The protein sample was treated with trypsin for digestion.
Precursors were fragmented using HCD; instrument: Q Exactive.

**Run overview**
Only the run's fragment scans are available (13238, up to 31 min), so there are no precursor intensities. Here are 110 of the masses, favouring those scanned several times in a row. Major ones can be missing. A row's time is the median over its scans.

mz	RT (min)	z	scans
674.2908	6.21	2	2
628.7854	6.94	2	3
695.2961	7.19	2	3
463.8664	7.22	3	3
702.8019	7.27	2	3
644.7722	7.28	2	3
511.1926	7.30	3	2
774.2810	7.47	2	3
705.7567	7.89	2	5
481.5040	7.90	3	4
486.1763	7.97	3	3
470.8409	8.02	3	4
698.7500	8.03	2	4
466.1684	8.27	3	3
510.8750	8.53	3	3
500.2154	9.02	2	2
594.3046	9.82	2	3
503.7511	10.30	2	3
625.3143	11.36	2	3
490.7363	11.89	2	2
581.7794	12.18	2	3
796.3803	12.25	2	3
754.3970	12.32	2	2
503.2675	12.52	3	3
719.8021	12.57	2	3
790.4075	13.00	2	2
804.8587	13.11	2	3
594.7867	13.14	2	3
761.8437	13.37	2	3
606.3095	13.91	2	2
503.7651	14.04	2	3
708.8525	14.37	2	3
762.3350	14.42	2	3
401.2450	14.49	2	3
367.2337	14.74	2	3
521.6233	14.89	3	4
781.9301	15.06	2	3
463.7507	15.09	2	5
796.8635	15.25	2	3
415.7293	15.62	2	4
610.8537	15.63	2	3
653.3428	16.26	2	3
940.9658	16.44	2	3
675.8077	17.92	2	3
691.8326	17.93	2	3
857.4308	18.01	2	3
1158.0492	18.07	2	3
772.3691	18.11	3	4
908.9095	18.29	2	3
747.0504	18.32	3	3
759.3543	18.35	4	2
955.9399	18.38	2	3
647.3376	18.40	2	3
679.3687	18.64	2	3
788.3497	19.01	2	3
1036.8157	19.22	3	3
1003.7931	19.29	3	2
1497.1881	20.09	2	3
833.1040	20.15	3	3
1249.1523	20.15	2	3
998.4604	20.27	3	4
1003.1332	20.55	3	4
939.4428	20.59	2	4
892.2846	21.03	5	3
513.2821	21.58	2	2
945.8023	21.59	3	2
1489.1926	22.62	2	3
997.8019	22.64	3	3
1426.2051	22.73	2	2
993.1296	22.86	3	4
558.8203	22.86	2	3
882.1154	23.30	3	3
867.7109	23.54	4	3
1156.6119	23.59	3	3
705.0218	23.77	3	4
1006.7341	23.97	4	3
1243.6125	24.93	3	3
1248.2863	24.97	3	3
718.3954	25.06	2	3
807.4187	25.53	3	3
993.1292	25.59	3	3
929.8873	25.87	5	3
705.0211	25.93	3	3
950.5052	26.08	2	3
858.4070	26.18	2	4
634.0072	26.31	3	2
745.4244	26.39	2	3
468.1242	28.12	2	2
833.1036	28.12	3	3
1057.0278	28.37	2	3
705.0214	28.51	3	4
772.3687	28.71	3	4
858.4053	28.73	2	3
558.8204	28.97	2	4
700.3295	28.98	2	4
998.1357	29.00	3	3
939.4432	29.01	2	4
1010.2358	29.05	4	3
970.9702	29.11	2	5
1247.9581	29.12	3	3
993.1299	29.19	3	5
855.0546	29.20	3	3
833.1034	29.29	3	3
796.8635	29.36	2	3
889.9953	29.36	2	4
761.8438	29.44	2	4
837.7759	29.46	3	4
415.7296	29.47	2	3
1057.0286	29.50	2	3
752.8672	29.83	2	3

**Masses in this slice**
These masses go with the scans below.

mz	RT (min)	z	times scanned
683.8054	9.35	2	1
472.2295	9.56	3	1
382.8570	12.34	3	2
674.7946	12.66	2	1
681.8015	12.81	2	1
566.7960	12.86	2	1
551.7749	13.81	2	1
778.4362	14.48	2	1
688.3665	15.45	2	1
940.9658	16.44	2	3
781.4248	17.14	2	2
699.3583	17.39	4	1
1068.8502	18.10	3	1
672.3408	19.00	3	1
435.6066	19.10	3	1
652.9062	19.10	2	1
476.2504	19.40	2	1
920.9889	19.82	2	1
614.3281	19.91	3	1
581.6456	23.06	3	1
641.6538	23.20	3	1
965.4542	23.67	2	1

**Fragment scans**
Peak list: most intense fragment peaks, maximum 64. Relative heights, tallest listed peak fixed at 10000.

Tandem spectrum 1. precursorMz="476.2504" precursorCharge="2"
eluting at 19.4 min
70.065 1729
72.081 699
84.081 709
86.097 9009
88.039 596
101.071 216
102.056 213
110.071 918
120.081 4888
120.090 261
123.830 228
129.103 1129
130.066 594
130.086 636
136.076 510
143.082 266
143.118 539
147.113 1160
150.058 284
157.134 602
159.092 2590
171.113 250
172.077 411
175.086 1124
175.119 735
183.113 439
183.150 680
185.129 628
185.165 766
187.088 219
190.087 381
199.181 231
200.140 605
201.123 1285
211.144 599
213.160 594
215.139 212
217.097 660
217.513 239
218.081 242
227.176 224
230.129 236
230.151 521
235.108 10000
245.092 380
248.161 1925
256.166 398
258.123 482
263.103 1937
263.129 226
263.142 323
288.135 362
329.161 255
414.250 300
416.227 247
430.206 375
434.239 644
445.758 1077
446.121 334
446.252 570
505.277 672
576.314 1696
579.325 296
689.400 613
Sequences that fit: {"DFIAAWTK": "very high, 99%"}
Explained peaks:
147.113  y_1
248.161  y_2
434.239  y_3
505.277  y_4
576.314  y_5
689.400  y_6
263.103  b_2
129.103  y_1-18
130.086  y_1-17
230.151  y_2-18
416.227  y_3-18
245.092  b_2-18
88.039  a_1
235.108  a_2
143.082  internal AA
157.134  internal IA-28
185.129  internal IA
230.129  internal AW-28
256.166  internal IAA
258.123  internal AW
288.135  internal WT
329.161  internal AAW
430.206  internal AAWT
84.081  K-17 immonium
86.097  L/I immonium
120.081  F immonium
159.092  W immonium

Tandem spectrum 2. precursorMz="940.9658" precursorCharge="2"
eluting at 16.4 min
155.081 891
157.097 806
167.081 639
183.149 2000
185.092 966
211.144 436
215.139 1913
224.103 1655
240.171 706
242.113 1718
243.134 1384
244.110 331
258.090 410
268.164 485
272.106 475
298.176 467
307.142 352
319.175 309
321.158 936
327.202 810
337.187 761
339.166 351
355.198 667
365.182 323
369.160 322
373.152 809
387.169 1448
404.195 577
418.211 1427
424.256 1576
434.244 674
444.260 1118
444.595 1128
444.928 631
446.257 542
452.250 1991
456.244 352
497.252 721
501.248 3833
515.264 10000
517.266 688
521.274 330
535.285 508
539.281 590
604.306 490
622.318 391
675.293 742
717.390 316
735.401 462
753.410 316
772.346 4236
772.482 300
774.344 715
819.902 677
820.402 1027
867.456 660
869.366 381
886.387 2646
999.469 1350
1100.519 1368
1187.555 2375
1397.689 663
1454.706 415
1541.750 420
Sequences that fit: {"LEPSGPISTINPC(+57.02)PPC(+71.04)K": "moderate, 75%"}
Explained peaks:
321.158  y_2
418.211  y_3
515.264  y_4
675.293  y_5
772.346  y_6
886.387  y_7
999.469  y_8
1100.519  y_9
1187.555  y_10
1397.689  y_12
1454.706  y_13
1541.750  y_14
819.902  y_15(2+)
243.134  b_2
497.252  y_4-18
869.366  y_7-17
215.139  a_2
155.081  internal GP
157.097  internal PS-28
167.081  internal PS-18
183.149  internal PI-28
185.092  internal PS
211.144  internal PI
224.103  internal PSG-18
242.113  internal PSG
244.110  internal PC(+71.04)-28
258.090  internal PC(+57.02)
268.164  internal GPI
272.106  internal PC(+71.04)
298.176  internal PIS
339.166  internal PSGP
355.198  internal SGPI
369.160  internal PPC(+71.04)
452.250  internal PSGPI
539.281  internal PSGPIS
820.402  y_15(2+) M+1

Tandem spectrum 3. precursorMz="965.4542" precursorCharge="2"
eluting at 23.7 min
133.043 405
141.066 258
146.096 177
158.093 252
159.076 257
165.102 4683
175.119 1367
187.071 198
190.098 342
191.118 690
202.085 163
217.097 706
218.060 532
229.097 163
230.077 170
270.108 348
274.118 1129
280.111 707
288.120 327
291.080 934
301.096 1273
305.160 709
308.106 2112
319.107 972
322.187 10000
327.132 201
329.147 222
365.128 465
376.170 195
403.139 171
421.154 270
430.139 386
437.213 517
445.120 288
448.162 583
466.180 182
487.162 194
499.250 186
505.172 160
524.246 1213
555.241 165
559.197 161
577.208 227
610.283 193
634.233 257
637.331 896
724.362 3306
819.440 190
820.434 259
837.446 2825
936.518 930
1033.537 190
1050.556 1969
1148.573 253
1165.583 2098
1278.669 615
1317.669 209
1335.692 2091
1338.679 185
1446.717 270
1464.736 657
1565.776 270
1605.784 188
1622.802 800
Sequences that fit: {"FC(+57.02)GTEGLDNVLSLSDFR": "very high, 99%"}
Explained peaks:
175.119  y_1
322.187  y_2
437.213  y_3
524.246  y_4
637.331  y_5
724.362  y_6
837.446  y_7
936.518  y_8
1050.556  y_9
1165.583  y_10
1278.669  y_11
1335.692  y_12
1464.736  y_13
1565.776  y_14
1622.802  y_15
308.106  b_2
365.128  b_3
466.180  b_4
158.093  y_1-17
305.160  y_2-17
819.440  y_7-18
1033.537  y_9-17
1317.669  y_12-18
1446.717  y_13-18
1605.784  y_15-17
448.162  b_4-18
577.208  b_5-18
634.233  b_6-18
280.111  a_2
141.066  internal GT-18
159.076  internal GT
187.071  internal EG
218.060  internal C(+57.02)G
230.077  internal DN
270.108  internal GTE-18
288.120  internal GTE
301.096  internal C(+57.02)GT-18
319.107  internal C(+57.02)GT
329.147  internal DNV
133.043  C(cam) immonium

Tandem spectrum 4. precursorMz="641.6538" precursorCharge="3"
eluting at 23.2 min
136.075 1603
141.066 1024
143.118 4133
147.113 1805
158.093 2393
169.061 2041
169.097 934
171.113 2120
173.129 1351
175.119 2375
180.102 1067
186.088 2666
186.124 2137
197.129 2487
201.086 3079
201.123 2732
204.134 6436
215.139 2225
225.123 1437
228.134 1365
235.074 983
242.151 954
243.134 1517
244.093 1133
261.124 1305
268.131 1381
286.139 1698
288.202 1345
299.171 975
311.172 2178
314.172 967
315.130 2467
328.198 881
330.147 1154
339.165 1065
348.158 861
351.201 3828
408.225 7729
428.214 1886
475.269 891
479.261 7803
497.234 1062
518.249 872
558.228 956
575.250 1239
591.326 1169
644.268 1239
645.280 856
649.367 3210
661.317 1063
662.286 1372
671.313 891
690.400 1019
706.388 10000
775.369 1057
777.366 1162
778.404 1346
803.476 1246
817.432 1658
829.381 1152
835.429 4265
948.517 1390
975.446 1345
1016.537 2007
Sequences that fit: {"NAELM(+15.99)SLAEIEGGIAGFGK": "very high, 99%"}
Explained peaks:
147.113  y_1
204.134  y_2
351.201  y_3
408.225  y_4
479.261  y_5
649.367  y_7
706.388  y_8
835.429  y_9
948.517  y_10
186.088  b_2
315.130  b_3
428.214  b_4
575.250  b_5
662.286  b_6
775.369  b_7
975.446  b_9
186.124  y_2-18
169.061  b_2-17
558.228  b_5-17
644.268  b_6-18
829.381  b_8-17
158.093  a_2
143.118  internal GI-28
171.113  internal GI
173.129  internal SL-28
201.086  internal AE
201.123  internal SL
215.139  internal EL-28
225.123  internal EL-18
228.134  internal GGI
235.074  internal M(+15.99)S
242.151  internal GIA
243.134  internal EL
244.093  internal EGG
299.171  internal GGIA
314.172  internal AEL
330.147  internal LM(+15.99)S-18
348.158  internal LM(+15.99)S

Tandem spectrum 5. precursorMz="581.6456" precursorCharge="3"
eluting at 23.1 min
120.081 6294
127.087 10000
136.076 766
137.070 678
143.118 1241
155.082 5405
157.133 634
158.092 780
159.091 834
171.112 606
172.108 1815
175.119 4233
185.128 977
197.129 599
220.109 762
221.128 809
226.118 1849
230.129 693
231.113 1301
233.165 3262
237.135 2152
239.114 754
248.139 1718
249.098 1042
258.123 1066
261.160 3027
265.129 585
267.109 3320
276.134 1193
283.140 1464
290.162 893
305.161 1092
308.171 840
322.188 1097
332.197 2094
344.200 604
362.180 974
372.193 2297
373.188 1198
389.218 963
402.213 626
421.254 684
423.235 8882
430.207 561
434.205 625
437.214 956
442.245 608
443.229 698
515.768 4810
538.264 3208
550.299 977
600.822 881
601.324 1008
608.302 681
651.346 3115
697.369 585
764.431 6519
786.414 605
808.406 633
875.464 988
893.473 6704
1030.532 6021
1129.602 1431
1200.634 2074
Sequences that fit: {"GPQFIAVHELLDTFR": "very high, 99%"}
Explained peaks:
175.119  y_1
322.188  y_2
423.235  y_3
538.264  y_4
651.346  y_5
764.431  y_6
893.473  y_7
1030.532  y_8
515.768  y_8(2+)
1129.602  y_9
1200.634  y_10
600.822  y_10(2+)
155.082  b_2
283.140  b_3
430.207  b_4
158.092  y_1-17
305.161  y_2-17
875.464  y_7-18
786.414  y_13-17(2+)
137.070  b_2-18
265.129  b_3-18
127.087  a_2
402.213  a_4
143.118  internal AV-28
157.133  internal IA-28
171.112  internal AV
185.128  internal IA
226.118  internal PQ
233.165  internal FI-28
237.135  internal VH
239.114  internal HE-28
248.139  internal QF-28
249.098  internal HE-18
261.160  internal FI
267.109  internal HE
276.134  internal QF
308.171  internal AVH
332.197  internal FIA
373.188  internal PQF
389.218  internal QFI
421.254  internal IAVH
437.214  internal AVHE
120.081  F immonium
601.324  y_10(2+) M+1

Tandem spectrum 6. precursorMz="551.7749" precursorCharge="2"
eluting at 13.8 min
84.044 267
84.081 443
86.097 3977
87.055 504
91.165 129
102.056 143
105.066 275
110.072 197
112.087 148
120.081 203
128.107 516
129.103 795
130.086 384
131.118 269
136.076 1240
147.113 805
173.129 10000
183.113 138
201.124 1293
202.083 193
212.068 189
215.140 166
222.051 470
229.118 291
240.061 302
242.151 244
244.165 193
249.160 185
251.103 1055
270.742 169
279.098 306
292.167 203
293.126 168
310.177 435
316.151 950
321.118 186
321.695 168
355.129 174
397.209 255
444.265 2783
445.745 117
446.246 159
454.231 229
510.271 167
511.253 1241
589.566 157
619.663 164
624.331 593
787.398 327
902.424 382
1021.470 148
Sequences that fit: {"SIDYIGGSYK": "very high, 99%"}
Explained peaks:
147.113  y_1
310.177  y_2
397.209  y_3
454.231  y_4
511.253  y_5
624.331  y_6
787.398  y_7
902.424  y_8
201.124  b_2
316.151  b_3
129.103  y_1-18
130.086  y_1-17
292.167  y_2-18
183.113  b_2-18
173.129  a_2
202.083  internal GGS
229.118  internal ID
251.103  internal SY
279.098  internal DY
84.081  K-17 immonium
86.097  L/I immonium
136.076  Y immonium

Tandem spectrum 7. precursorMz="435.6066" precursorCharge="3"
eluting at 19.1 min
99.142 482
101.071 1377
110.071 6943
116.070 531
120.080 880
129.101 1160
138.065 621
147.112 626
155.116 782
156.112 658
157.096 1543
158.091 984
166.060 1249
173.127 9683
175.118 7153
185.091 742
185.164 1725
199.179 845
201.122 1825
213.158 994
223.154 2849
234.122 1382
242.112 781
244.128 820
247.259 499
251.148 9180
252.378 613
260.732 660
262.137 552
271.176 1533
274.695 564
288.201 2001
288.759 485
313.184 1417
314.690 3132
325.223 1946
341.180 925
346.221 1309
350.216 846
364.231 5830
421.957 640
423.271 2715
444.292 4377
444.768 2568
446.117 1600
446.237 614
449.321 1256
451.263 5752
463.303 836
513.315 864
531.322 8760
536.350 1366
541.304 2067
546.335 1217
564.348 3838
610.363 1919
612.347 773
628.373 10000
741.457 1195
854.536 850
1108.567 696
Sequences that fit: {"TVLHLIPSGVLR": "very high, 99%"}
Explained peaks:
175.118  y_1
288.201  y_2
444.292  y_4
531.322  y_5
628.373  y_6
314.690  y_6(2+)
741.457  y_7
854.536  y_8
201.122  b_2
451.263  b_4
564.348  b_5
158.091  y_1-17
271.176  y_2-17
513.315  y_5-18
610.363  y_6-18
546.335  b_5-18
173.127  a_2
423.271  a_4
536.350  a_5
129.101  internal GV-28
157.096  internal GV
185.091  internal PS
185.164  internal VL-28
213.158  internal VL
223.154  internal LH-28
242.112  internal PSG
244.128  internal SGV
251.148  internal LH
341.180  internal PSGV
350.216  internal VLH
364.231  internal LHL
463.303  internal VLHL
110.071  H immonium

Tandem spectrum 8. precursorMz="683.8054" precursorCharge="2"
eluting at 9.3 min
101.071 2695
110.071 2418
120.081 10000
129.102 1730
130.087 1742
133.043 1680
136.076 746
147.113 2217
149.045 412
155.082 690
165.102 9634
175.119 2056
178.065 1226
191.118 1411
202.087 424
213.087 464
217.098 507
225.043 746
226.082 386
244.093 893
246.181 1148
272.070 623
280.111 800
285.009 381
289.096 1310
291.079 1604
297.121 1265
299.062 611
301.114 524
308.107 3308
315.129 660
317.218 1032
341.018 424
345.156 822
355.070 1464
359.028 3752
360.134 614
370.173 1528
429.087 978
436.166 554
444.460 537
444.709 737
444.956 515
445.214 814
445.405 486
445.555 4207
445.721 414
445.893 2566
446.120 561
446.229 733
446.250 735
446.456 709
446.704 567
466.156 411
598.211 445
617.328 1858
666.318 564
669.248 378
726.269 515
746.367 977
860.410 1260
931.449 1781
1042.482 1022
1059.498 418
Sequences that fit: {"FC(+57.02)QANEGNEAVK": "very high, 99%"}
Explained peaks:
147.113  y_1
246.181  y_2
317.218  y_3
617.328  y_6
746.367  y_7
860.410  y_8
931.449  y_9
1059.498  y_10
308.107  b_2
436.166  b_3
129.102  y_1-18
130.087  y_1-17
1042.482  y_10-17
280.111  a_2
297.121  internal ANE-18
301.114  internal NEG
315.129  internal ANE
360.134  internal C(+57.02)QA
101.071  Q immonium
120.081  F immonium
133.043  C(cam) immonium

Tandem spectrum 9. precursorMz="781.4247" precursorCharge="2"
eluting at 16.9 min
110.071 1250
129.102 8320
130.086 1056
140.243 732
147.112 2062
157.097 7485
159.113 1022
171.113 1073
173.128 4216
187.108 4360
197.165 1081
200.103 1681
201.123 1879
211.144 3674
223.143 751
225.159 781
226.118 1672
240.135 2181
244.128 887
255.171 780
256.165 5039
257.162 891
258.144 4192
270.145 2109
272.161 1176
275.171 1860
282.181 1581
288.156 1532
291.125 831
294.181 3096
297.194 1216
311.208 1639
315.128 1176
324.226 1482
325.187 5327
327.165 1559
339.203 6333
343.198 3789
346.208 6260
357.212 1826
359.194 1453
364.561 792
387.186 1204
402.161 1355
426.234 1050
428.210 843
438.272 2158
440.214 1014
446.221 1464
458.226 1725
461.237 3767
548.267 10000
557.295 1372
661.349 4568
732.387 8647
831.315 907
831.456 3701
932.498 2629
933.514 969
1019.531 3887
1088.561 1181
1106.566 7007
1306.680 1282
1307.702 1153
Sequences that fit: {"GVVSLSSTAAVTE(+14.02)AQK": "moderate, 80%"}
Explained peaks:
147.112  y_1
275.171  y_2
346.208  y_3
831.456  y_8
932.498  y_9
1019.531  y_10
1106.566  y_11
1306.680  y_13
157.097  b_2
256.165  b_3
343.198  b_4
130.086  y_1-17
257.162  y_2-18
258.144  y_2-17
1088.561  y_11-18
325.187  b_4-18
438.272  b_5-18
129.102  a_2
159.113  internal VS-28
171.113  internal AV
173.128  internal SL-28
187.108  internal VS
200.103  internal AQ
201.123  internal SL
226.118  internal TAA-18
244.128  internal TAA
270.145  internal SLS-18
272.161  internal AVT
288.156  internal SLS

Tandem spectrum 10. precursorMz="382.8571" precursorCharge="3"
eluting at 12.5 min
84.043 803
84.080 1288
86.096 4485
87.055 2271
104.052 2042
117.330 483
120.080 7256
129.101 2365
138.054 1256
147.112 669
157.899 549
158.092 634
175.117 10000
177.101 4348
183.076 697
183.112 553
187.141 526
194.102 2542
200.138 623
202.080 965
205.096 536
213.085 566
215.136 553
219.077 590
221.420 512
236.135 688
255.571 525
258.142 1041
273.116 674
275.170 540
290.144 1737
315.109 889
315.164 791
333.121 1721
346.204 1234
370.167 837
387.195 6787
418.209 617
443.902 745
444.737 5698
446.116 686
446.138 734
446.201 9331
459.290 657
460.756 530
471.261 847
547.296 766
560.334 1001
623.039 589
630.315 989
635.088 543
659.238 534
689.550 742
Sequences that fit: {"MSNLASGVPDR": "very high, 99%"}
Explained peaks:
175.117  y_1
290.144  y_2
387.195  y_3
194.102  y_3(2+)
630.315  y_6
219.077  b_2
333.121  b_3
446.201  b_4
158.092  y_1-17
273.116  y_2-17
370.167  y_3-17
315.109  b_3-18
418.209  a_4
202.080  internal SN
213.085  internal PD
315.164  internal SNL
86.096  L/I immonium
87.055  N immonium
104.052  M immonium

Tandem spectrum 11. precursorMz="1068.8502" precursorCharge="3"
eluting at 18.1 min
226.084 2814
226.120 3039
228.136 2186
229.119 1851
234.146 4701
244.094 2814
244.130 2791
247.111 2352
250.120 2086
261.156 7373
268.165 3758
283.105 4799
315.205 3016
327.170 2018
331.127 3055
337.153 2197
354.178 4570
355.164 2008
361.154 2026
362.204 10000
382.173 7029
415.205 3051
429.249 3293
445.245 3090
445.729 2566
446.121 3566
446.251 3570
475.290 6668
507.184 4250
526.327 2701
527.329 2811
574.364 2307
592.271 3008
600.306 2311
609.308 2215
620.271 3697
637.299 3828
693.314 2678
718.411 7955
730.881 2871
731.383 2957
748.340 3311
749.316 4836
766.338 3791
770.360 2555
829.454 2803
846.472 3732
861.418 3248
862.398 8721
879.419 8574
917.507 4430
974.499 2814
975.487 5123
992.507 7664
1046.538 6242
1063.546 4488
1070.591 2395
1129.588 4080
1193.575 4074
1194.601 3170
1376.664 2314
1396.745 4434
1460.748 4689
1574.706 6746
Sequences that fit: {"QEEHIELIASENYTSPAVM(+15.99)EAQGSVLTNK": "very high, 99%"}
Explained peaks:
261.156  y_2
362.204  y_3
475.290  y_4
574.364  y_5
718.411  y_7
846.472  y_8
917.507  y_9
1193.575  y_11
1460.748  y_14
730.881  y_14(2+)
637.299  b_5
766.338  b_6
879.419  b_7
992.507  b_8
1063.546  b_9
244.130  y_2-17
1129.588  y_11-64
1396.745  y_14-64
507.184  b_4-17
620.271  b_5-17
749.316  b_6-17
861.418  b_7-18
862.398  b_7-17
974.499  b_8-18
975.487  b_8-17
770.360  b_13-17(2+)
226.084  internal EN-18
244.094  internal EN
247.111  internal VM(+15.99)
268.165  internal PAV
331.127  internal SEN
415.205  internal PAVM(+15.99)
731.383  y_14(2+) M+1

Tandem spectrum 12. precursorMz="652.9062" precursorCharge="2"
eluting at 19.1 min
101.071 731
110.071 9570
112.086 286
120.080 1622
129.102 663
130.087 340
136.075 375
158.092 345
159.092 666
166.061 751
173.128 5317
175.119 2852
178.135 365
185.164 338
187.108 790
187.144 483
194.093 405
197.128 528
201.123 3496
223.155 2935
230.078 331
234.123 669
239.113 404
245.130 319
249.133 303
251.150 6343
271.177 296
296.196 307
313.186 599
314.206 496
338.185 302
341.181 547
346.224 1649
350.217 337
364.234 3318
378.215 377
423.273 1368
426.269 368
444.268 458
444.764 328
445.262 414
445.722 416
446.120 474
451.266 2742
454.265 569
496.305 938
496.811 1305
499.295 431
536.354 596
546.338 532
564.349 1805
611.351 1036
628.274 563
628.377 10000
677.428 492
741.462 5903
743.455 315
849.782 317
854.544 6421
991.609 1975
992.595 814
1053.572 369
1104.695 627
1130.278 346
Same neutral mass as scan 7, in a different charge state and at about the same time. Recurring here: that scan's b_2, b_4, b_5, y_1, y_6, y_7 and y_8.
Sequences that fit: {"TVLHLIPSGVLR": "very high, 99%"}
Explained peaks:
175.119  y_1
628.377  y_6
741.462  y_7
854.544  y_8
991.609  y_9
496.305  y_9(2+)
1104.695  y_10
201.123  b_2
314.206  b_3
451.266  b_4
564.349  b_5
677.428  b_6
158.092  y_1-17
271.177  y_2-17
611.351  y_6-17
296.196  b_3-18
546.338  b_5-18
173.128  a_2
423.273  a_4
536.354  a_5
223.155  internal LH-28
251.150  internal LH
341.181  internal PSGV
350.217  internal VLH
364.234  internal LHL
454.265  internal PSGVL
110.071  H immonium
112.086  R-17 immonium

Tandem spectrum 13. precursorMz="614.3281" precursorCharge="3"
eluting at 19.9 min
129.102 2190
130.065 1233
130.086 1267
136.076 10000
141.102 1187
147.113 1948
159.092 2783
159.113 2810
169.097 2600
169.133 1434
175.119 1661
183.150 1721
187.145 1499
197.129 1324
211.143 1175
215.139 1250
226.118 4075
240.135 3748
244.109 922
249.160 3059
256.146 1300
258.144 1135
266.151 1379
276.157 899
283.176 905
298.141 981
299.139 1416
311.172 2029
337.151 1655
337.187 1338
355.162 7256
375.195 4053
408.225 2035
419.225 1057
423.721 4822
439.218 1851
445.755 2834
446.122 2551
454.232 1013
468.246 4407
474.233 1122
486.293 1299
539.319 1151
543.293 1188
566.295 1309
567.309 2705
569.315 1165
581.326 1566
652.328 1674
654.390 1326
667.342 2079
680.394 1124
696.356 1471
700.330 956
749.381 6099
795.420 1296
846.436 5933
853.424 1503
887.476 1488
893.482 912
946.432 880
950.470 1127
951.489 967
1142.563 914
Sequences that fit: {"VPQELIDSLPPAAAYEK": "very high, 99%"}
Explained peaks:
147.113  y_1
276.157  y_2
439.218  y_3
652.328  y_6
749.381  y_7
375.195  y_7(2+)
846.436  y_8
423.721  y_8(2+)
197.129  b_2
454.232  b_4
567.309  b_5
680.394  b_6
795.420  b_7
129.102  y_1-18
130.086  y_1-17
258.144  y_2-18
169.133  a_2
539.319  a_5
240.135  internal PAA
266.151  internal PPA
311.172  internal PAAA
337.151  internal PQE-18
337.187  internal PPAA
355.162  internal PQE
408.225  internal PPAAA
468.246  internal PQEL
474.233  internal PAAAY
581.326  internal PQELI
696.356  internal PQELID
136.076  Y immonium

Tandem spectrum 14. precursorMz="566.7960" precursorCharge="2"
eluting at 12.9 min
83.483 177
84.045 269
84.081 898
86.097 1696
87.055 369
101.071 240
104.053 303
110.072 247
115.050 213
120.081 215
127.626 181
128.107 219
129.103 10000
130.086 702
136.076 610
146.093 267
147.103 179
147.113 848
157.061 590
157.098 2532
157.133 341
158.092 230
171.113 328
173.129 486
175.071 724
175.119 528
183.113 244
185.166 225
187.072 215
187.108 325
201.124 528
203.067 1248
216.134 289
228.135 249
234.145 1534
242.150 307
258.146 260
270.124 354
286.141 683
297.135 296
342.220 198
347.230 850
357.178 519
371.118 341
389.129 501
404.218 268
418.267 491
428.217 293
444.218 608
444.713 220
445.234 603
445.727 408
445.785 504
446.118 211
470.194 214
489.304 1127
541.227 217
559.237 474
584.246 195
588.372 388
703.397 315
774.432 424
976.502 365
Sequences that fit: {"GVSDADVAAISK": "very high, 99%"}
Explained peaks:
147.113  y_1
234.145  y_2
347.230  y_3
418.267  y_4
489.304  y_5
588.372  y_6
703.397  y_7
774.432  y_8
445.234  y_9(2+)
976.502  y_10
157.098  b_2
130.086  y_1-17
129.103  a_2
216.134  a_3
171.113  internal VA
173.129  internal IS-28
175.071  internal SD-28
183.113  internal IS-18
187.072  internal DA
187.108  internal VS
201.124  internal IS
203.067  internal SD
242.150  internal VAA
286.141  internal ADV
357.178  internal ADVA
389.129  internal SDAD
84.081  K-17 immonium
86.097  L/I immonium

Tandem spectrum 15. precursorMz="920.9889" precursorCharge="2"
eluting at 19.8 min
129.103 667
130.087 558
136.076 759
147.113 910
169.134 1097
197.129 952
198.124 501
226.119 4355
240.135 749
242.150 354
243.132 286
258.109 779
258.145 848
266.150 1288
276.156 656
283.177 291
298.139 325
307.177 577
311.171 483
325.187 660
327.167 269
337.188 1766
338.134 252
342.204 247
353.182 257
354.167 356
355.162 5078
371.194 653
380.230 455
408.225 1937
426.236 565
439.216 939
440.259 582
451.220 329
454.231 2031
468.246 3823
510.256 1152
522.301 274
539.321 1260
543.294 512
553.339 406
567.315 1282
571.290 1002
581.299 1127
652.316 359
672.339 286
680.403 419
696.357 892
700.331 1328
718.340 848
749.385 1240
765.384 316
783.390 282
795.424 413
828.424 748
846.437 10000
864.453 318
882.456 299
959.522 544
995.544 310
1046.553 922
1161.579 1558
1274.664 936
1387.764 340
Same neutral mass as scan 13, in a different charge state and at about the same time. Shared peaks include that scan's b_5, b_6, b_7, y_1, y_2, y_3, y_7 and y_8.
Sequences that fit: {"VPQELIDSLPPAAAYEK": "very high, 99%"}
Explained peaks:
147.113  y_1
276.156  y_2
439.216  y_3
510.256  y_4
581.299  y_5
749.385  y_7
846.437  y_8
959.522  y_9
1046.553  y_10
1161.579  y_11
1274.664  y_12
197.129  b_2
325.187  b_3
454.231  b_4
567.315  b_5
680.403  b_6
795.424  b_7
882.456  b_8
995.544  b_9
129.103  y_1-18
130.087  y_1-17
258.145  y_2-18
828.424  y_8-18
307.177  b_3-18
864.453  b_8-18
169.134  a_2
426.236  a_4
539.321  a_5
198.124  internal PQ-28
226.119  internal PQ
240.135  internal PAA
258.109  internal QE
266.150  internal PPA
311.171  internal PAAA
337.188  internal PPAA
342.204  internal LID
353.182  internal QEL-18
355.162  internal PQE
371.194  internal QEL
408.225  internal PPAAA
468.246  internal PQEL
571.290  internal PPAAAY
696.357  internal PQELID
136.076  Y immonium

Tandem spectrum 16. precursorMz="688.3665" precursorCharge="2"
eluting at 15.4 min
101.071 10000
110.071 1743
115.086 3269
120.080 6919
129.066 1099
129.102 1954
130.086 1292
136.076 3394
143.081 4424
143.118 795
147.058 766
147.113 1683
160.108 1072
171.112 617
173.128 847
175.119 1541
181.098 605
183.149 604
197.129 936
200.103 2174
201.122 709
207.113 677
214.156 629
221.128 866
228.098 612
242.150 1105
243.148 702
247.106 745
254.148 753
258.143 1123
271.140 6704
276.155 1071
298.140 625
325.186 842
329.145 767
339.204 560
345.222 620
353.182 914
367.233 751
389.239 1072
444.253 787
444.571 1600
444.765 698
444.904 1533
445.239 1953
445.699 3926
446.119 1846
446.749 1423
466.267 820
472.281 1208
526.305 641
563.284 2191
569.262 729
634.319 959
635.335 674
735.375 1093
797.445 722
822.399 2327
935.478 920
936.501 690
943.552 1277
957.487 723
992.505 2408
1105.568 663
Sequences that fit: {"AAQLGLSTAC(+71.04)IEK": "high, 90%"}
Explained peaks:
147.113  y_1
276.155  y_2
389.239  y_3
563.284  y_4
634.319  y_5
735.375  y_6
822.399  y_7
935.478  y_8
992.505  y_9
143.081  b_2
271.140  b_3
129.102  y_1-18
130.086  y_1-17
258.143  y_2-18
115.086  a_2
243.148  a_3
101.071  Q immonium

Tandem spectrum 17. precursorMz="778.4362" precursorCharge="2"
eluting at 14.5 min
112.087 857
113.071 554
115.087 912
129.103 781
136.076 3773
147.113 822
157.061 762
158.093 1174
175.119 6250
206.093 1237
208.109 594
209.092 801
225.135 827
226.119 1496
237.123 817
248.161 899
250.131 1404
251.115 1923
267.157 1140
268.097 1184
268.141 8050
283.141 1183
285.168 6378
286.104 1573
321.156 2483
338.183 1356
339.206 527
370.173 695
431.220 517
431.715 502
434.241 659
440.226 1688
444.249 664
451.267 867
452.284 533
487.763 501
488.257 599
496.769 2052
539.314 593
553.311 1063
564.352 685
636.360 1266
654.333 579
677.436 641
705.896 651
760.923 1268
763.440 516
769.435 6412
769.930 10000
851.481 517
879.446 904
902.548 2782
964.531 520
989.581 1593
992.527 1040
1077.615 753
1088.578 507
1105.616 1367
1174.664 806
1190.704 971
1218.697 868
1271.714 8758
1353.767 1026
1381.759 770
Sequences that fit: {"QRPGQSPQLLIYR": "very high, 99%"}
Explained peaks:
175.119  y_1
338.183  y_2
451.267  y_3
564.352  y_4
677.436  y_5
902.548  y_7
989.581  y_8
1174.664  y_10
1271.714  y_11
636.360  y_11(2+)
285.168  b_2
654.333  b_6
879.446  b_8
440.226  b_8(2+)
992.527  b_9
496.769  b_9(2+)
1105.616  b_10
553.311  b_10(2+)
1218.697  b_11
1381.759  b_12
158.093  y_1-17
321.156  y_2-17
434.241  y_3-17
705.896  y_12-17(2+)
267.157  b_2-18
268.141  b_2-17
431.220  b_8-18(2+)
431.715  b_8-17(2+)
487.763  b_9-18(2+)
488.257  b_9-17(2+)
1088.578  b_10-17
964.531  a_9
1077.615  a_10
1190.704  a_11
1353.767  a_12
769.435  precursor-18(2+)
769.930  precursor-17(2+)
226.119  internal PQ
283.141  internal PGQ
339.206  internal PQL
370.173  internal PGQS
112.087  R-17 immonium
136.076  Y immonium

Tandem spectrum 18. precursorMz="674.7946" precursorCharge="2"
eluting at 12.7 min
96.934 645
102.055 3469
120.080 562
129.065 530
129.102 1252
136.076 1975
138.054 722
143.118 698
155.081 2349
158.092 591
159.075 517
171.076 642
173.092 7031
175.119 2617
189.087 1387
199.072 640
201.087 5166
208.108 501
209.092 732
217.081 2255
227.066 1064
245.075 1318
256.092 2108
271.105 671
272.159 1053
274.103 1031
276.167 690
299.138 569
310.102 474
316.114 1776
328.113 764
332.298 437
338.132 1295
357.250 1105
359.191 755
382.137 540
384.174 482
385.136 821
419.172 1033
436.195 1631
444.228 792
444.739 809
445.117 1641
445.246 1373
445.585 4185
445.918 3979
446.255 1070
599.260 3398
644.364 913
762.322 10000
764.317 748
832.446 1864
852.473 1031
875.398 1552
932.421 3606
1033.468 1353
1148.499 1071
Sequences that fit: {"AEDTGIYYC(+57.02)TR": "very high, 99%"}
Explained peaks:
175.119  y_1
276.167  y_2
436.195  y_3
599.260  y_4
762.322  y_5
875.398  y_6
932.421  y_7
1033.468  y_8
1148.499  y_9
201.087  b_2
316.114  b_3
158.092  y_1-17
419.172  y_3-17
173.092  a_2
159.075  internal TG
189.087  internal DT-28
199.072  internal DT-18
217.081  internal DT
227.066  internal ED-18
245.075  internal ED
256.092  internal DTG-18
272.159  internal TGI
274.103  internal DTG
102.055  E immonium
136.076  Y immonium

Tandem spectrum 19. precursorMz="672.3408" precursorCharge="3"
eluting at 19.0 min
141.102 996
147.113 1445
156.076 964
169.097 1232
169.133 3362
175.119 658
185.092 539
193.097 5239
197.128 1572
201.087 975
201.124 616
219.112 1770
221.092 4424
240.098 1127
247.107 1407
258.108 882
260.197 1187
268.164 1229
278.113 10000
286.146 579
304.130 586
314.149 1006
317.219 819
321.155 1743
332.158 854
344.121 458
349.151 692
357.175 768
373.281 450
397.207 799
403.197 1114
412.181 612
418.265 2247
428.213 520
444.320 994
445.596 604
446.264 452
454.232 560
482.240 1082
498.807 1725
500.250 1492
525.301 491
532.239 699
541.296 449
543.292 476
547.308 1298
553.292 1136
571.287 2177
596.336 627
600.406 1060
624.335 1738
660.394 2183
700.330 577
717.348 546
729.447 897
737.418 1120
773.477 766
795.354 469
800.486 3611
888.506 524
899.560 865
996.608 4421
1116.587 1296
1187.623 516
Sequences that fit: {"PAPSFAEQAGGNDLLETGIK": "very high, 99%"}
Explained peaks:
147.113  y_1
260.197  y_2
317.219  y_3
418.265  y_4
547.308  y_5
660.394  y_6
773.477  y_7
888.506  y_8
1116.587  y_11
1187.623  y_12
169.097  b_2
500.250  b_5
571.287  b_6
700.330  b_7
201.124  y_4-17(2+)
482.240  b_5-18
141.102  a_2
543.292  a_6
314.149  internal PSF-18
332.158  internal PSF
344.121  internal GGND
403.197  internal APSF
532.239  internal PSFAE

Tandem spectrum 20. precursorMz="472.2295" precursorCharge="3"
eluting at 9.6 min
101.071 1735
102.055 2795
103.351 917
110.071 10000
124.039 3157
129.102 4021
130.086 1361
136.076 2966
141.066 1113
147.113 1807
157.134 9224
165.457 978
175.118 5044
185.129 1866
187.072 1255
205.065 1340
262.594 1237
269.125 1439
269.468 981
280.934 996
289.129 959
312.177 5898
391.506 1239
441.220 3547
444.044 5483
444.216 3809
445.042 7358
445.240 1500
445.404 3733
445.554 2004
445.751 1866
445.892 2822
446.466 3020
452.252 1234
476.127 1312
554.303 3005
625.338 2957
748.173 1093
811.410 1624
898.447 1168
Sequences that fit: {"ALGM(+15.99)QSGEAIEHR": "very high, 99%"}
Explained peaks:
175.118  y_1
312.177  y_2
441.220  y_3
554.303  y_4
625.338  y_5
811.410  y_7
898.447  y_8
185.129  b_2
157.134  a_2
187.072  internal GE
205.065  internal GM(+15.99)
101.071  Q immonium
102.055  E immonium
110.071  H immonium

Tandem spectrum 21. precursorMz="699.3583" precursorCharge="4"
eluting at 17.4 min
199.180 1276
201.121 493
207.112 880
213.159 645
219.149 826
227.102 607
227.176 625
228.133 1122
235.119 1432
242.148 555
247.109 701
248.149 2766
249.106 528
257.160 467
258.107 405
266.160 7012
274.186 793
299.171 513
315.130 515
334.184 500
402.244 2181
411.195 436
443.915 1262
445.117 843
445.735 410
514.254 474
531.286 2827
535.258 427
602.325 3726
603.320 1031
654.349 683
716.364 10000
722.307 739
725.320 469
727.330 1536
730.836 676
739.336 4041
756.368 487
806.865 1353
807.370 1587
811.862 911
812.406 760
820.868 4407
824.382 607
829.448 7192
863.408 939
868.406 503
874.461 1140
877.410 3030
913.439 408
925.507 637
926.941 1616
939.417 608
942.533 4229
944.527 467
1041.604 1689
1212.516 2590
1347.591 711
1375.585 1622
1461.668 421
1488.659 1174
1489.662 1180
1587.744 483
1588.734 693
Sequences that fit: {"HKPEYTPHVDTGDYIVIINAEQVR": "very high, 99%"}
Explained peaks:
274.186  y_2
402.244  y_3
531.286  y_4
602.325  y_5
716.364  y_6
829.448  y_7
942.533  y_8
1041.604  y_9
266.160  b_2
756.368  b_6
739.336  b_13(2+)
820.868  b_14(2+)
877.410  b_15(2+)
926.941  b_16(2+)
257.160  y_2-17
925.507  y_8-17
248.149  b_2-18
811.862  b_14-18(2+)
868.406  b_15-18(2+)
199.180  internal II-28
213.159  internal IV
227.102  internal PE
227.176  internal II
228.133  internal IN
235.119  internal PH
258.107  internal EQ
299.171  internal INA
315.130  internal NAE
334.184  internal PHV
725.320  internal PEYTPH

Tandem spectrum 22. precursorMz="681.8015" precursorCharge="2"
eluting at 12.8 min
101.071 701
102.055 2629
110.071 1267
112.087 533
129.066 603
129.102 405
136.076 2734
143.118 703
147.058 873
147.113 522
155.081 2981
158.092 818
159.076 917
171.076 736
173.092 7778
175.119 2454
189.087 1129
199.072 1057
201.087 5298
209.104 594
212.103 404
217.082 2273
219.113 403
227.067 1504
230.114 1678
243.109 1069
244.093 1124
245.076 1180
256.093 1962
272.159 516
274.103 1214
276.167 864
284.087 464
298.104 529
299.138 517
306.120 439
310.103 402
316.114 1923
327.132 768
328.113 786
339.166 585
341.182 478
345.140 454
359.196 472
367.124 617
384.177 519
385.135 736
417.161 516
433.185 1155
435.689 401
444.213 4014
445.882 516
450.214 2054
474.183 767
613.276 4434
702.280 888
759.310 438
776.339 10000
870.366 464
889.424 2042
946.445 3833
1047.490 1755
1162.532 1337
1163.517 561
Against scan 18, this peptide measures about 14.01 Da heavier. Shared peaks include that scan's b_2, b_3, y_1 and y_2. Shifted by that mass: scan 18's y_3 to 450.214, y_4 to 613.276, y_5 to 776.339, y_6 to 889.424, y_7 to 946.445.
Sequences that fit: {"AEDTGIYYC(+71.04)TR": "high, 90%"}
Explained peaks:
175.119  y_1
276.167  y_2
450.214  y_3
613.276  y_4
776.339  y_5
889.424  y_6
946.445  y_7
1047.490  y_8
201.087  b_2
316.114  b_3
417.161  b_4
474.183  b_5
158.092  y_1-17
433.185  y_3-17
759.310  y_5-17
298.104  b_3-18
173.092  a_2
159.076  internal TG
189.087  internal DT-28
199.072  internal DT-18
217.082  internal DT
227.067  internal ED-18
245.076  internal ED
256.093  internal DTG-18
272.159  internal TGI
274.103  internal DTG
299.138  internal YY-28
327.132  internal YY
102.055  E immonium
112.087  R-17 immonium
136.076  Y immonium

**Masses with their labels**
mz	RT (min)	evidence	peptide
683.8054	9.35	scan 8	FC(+57.02)QANEGNEAVK
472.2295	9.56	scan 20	ALGM(+15.99)QSGEAIEHR
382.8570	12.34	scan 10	MSNLASGVPDR
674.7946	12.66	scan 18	AEDTGIYYC(+57.02)TR
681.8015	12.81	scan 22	AEDTGIYYC(+71.04)TR
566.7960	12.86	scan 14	GVSDADVAAISK
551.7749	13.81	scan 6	SIDYIGGSYK
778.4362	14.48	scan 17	QRPGQSPQLLIYR
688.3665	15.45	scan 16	AAQLGLSTAC(+71.04)IEK
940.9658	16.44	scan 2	LEPSGPISTINPC(+57.02)PPC(+71.04)K (uncertain)
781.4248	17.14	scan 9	GVVSLSSTAAVTE(+14.02)AQK (uncertain)
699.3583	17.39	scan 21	HKPEYTPHVDTGDYIVIINAEQVR
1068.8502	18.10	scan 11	QEEHIELIASENYTSPAVM(+15.99)EAQGSVLTNK
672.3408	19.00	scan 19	PAPSFAEQAGGNDLLETGIK
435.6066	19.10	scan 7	TVLHLIPSGVLR
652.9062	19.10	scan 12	TVLHLIPSGVLR
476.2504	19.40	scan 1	DFIAAWTK
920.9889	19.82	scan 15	VPQELIDSLPPAAAYEK
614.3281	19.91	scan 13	VPQELIDSLPPAAAYEK
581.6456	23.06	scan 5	GPQFIAVHELLDTFR
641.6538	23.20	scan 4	NAELM(+15.99)SLAEIEGGIAGFGK
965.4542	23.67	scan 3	FC(+57.02)GTEGLDNVLSLSDFR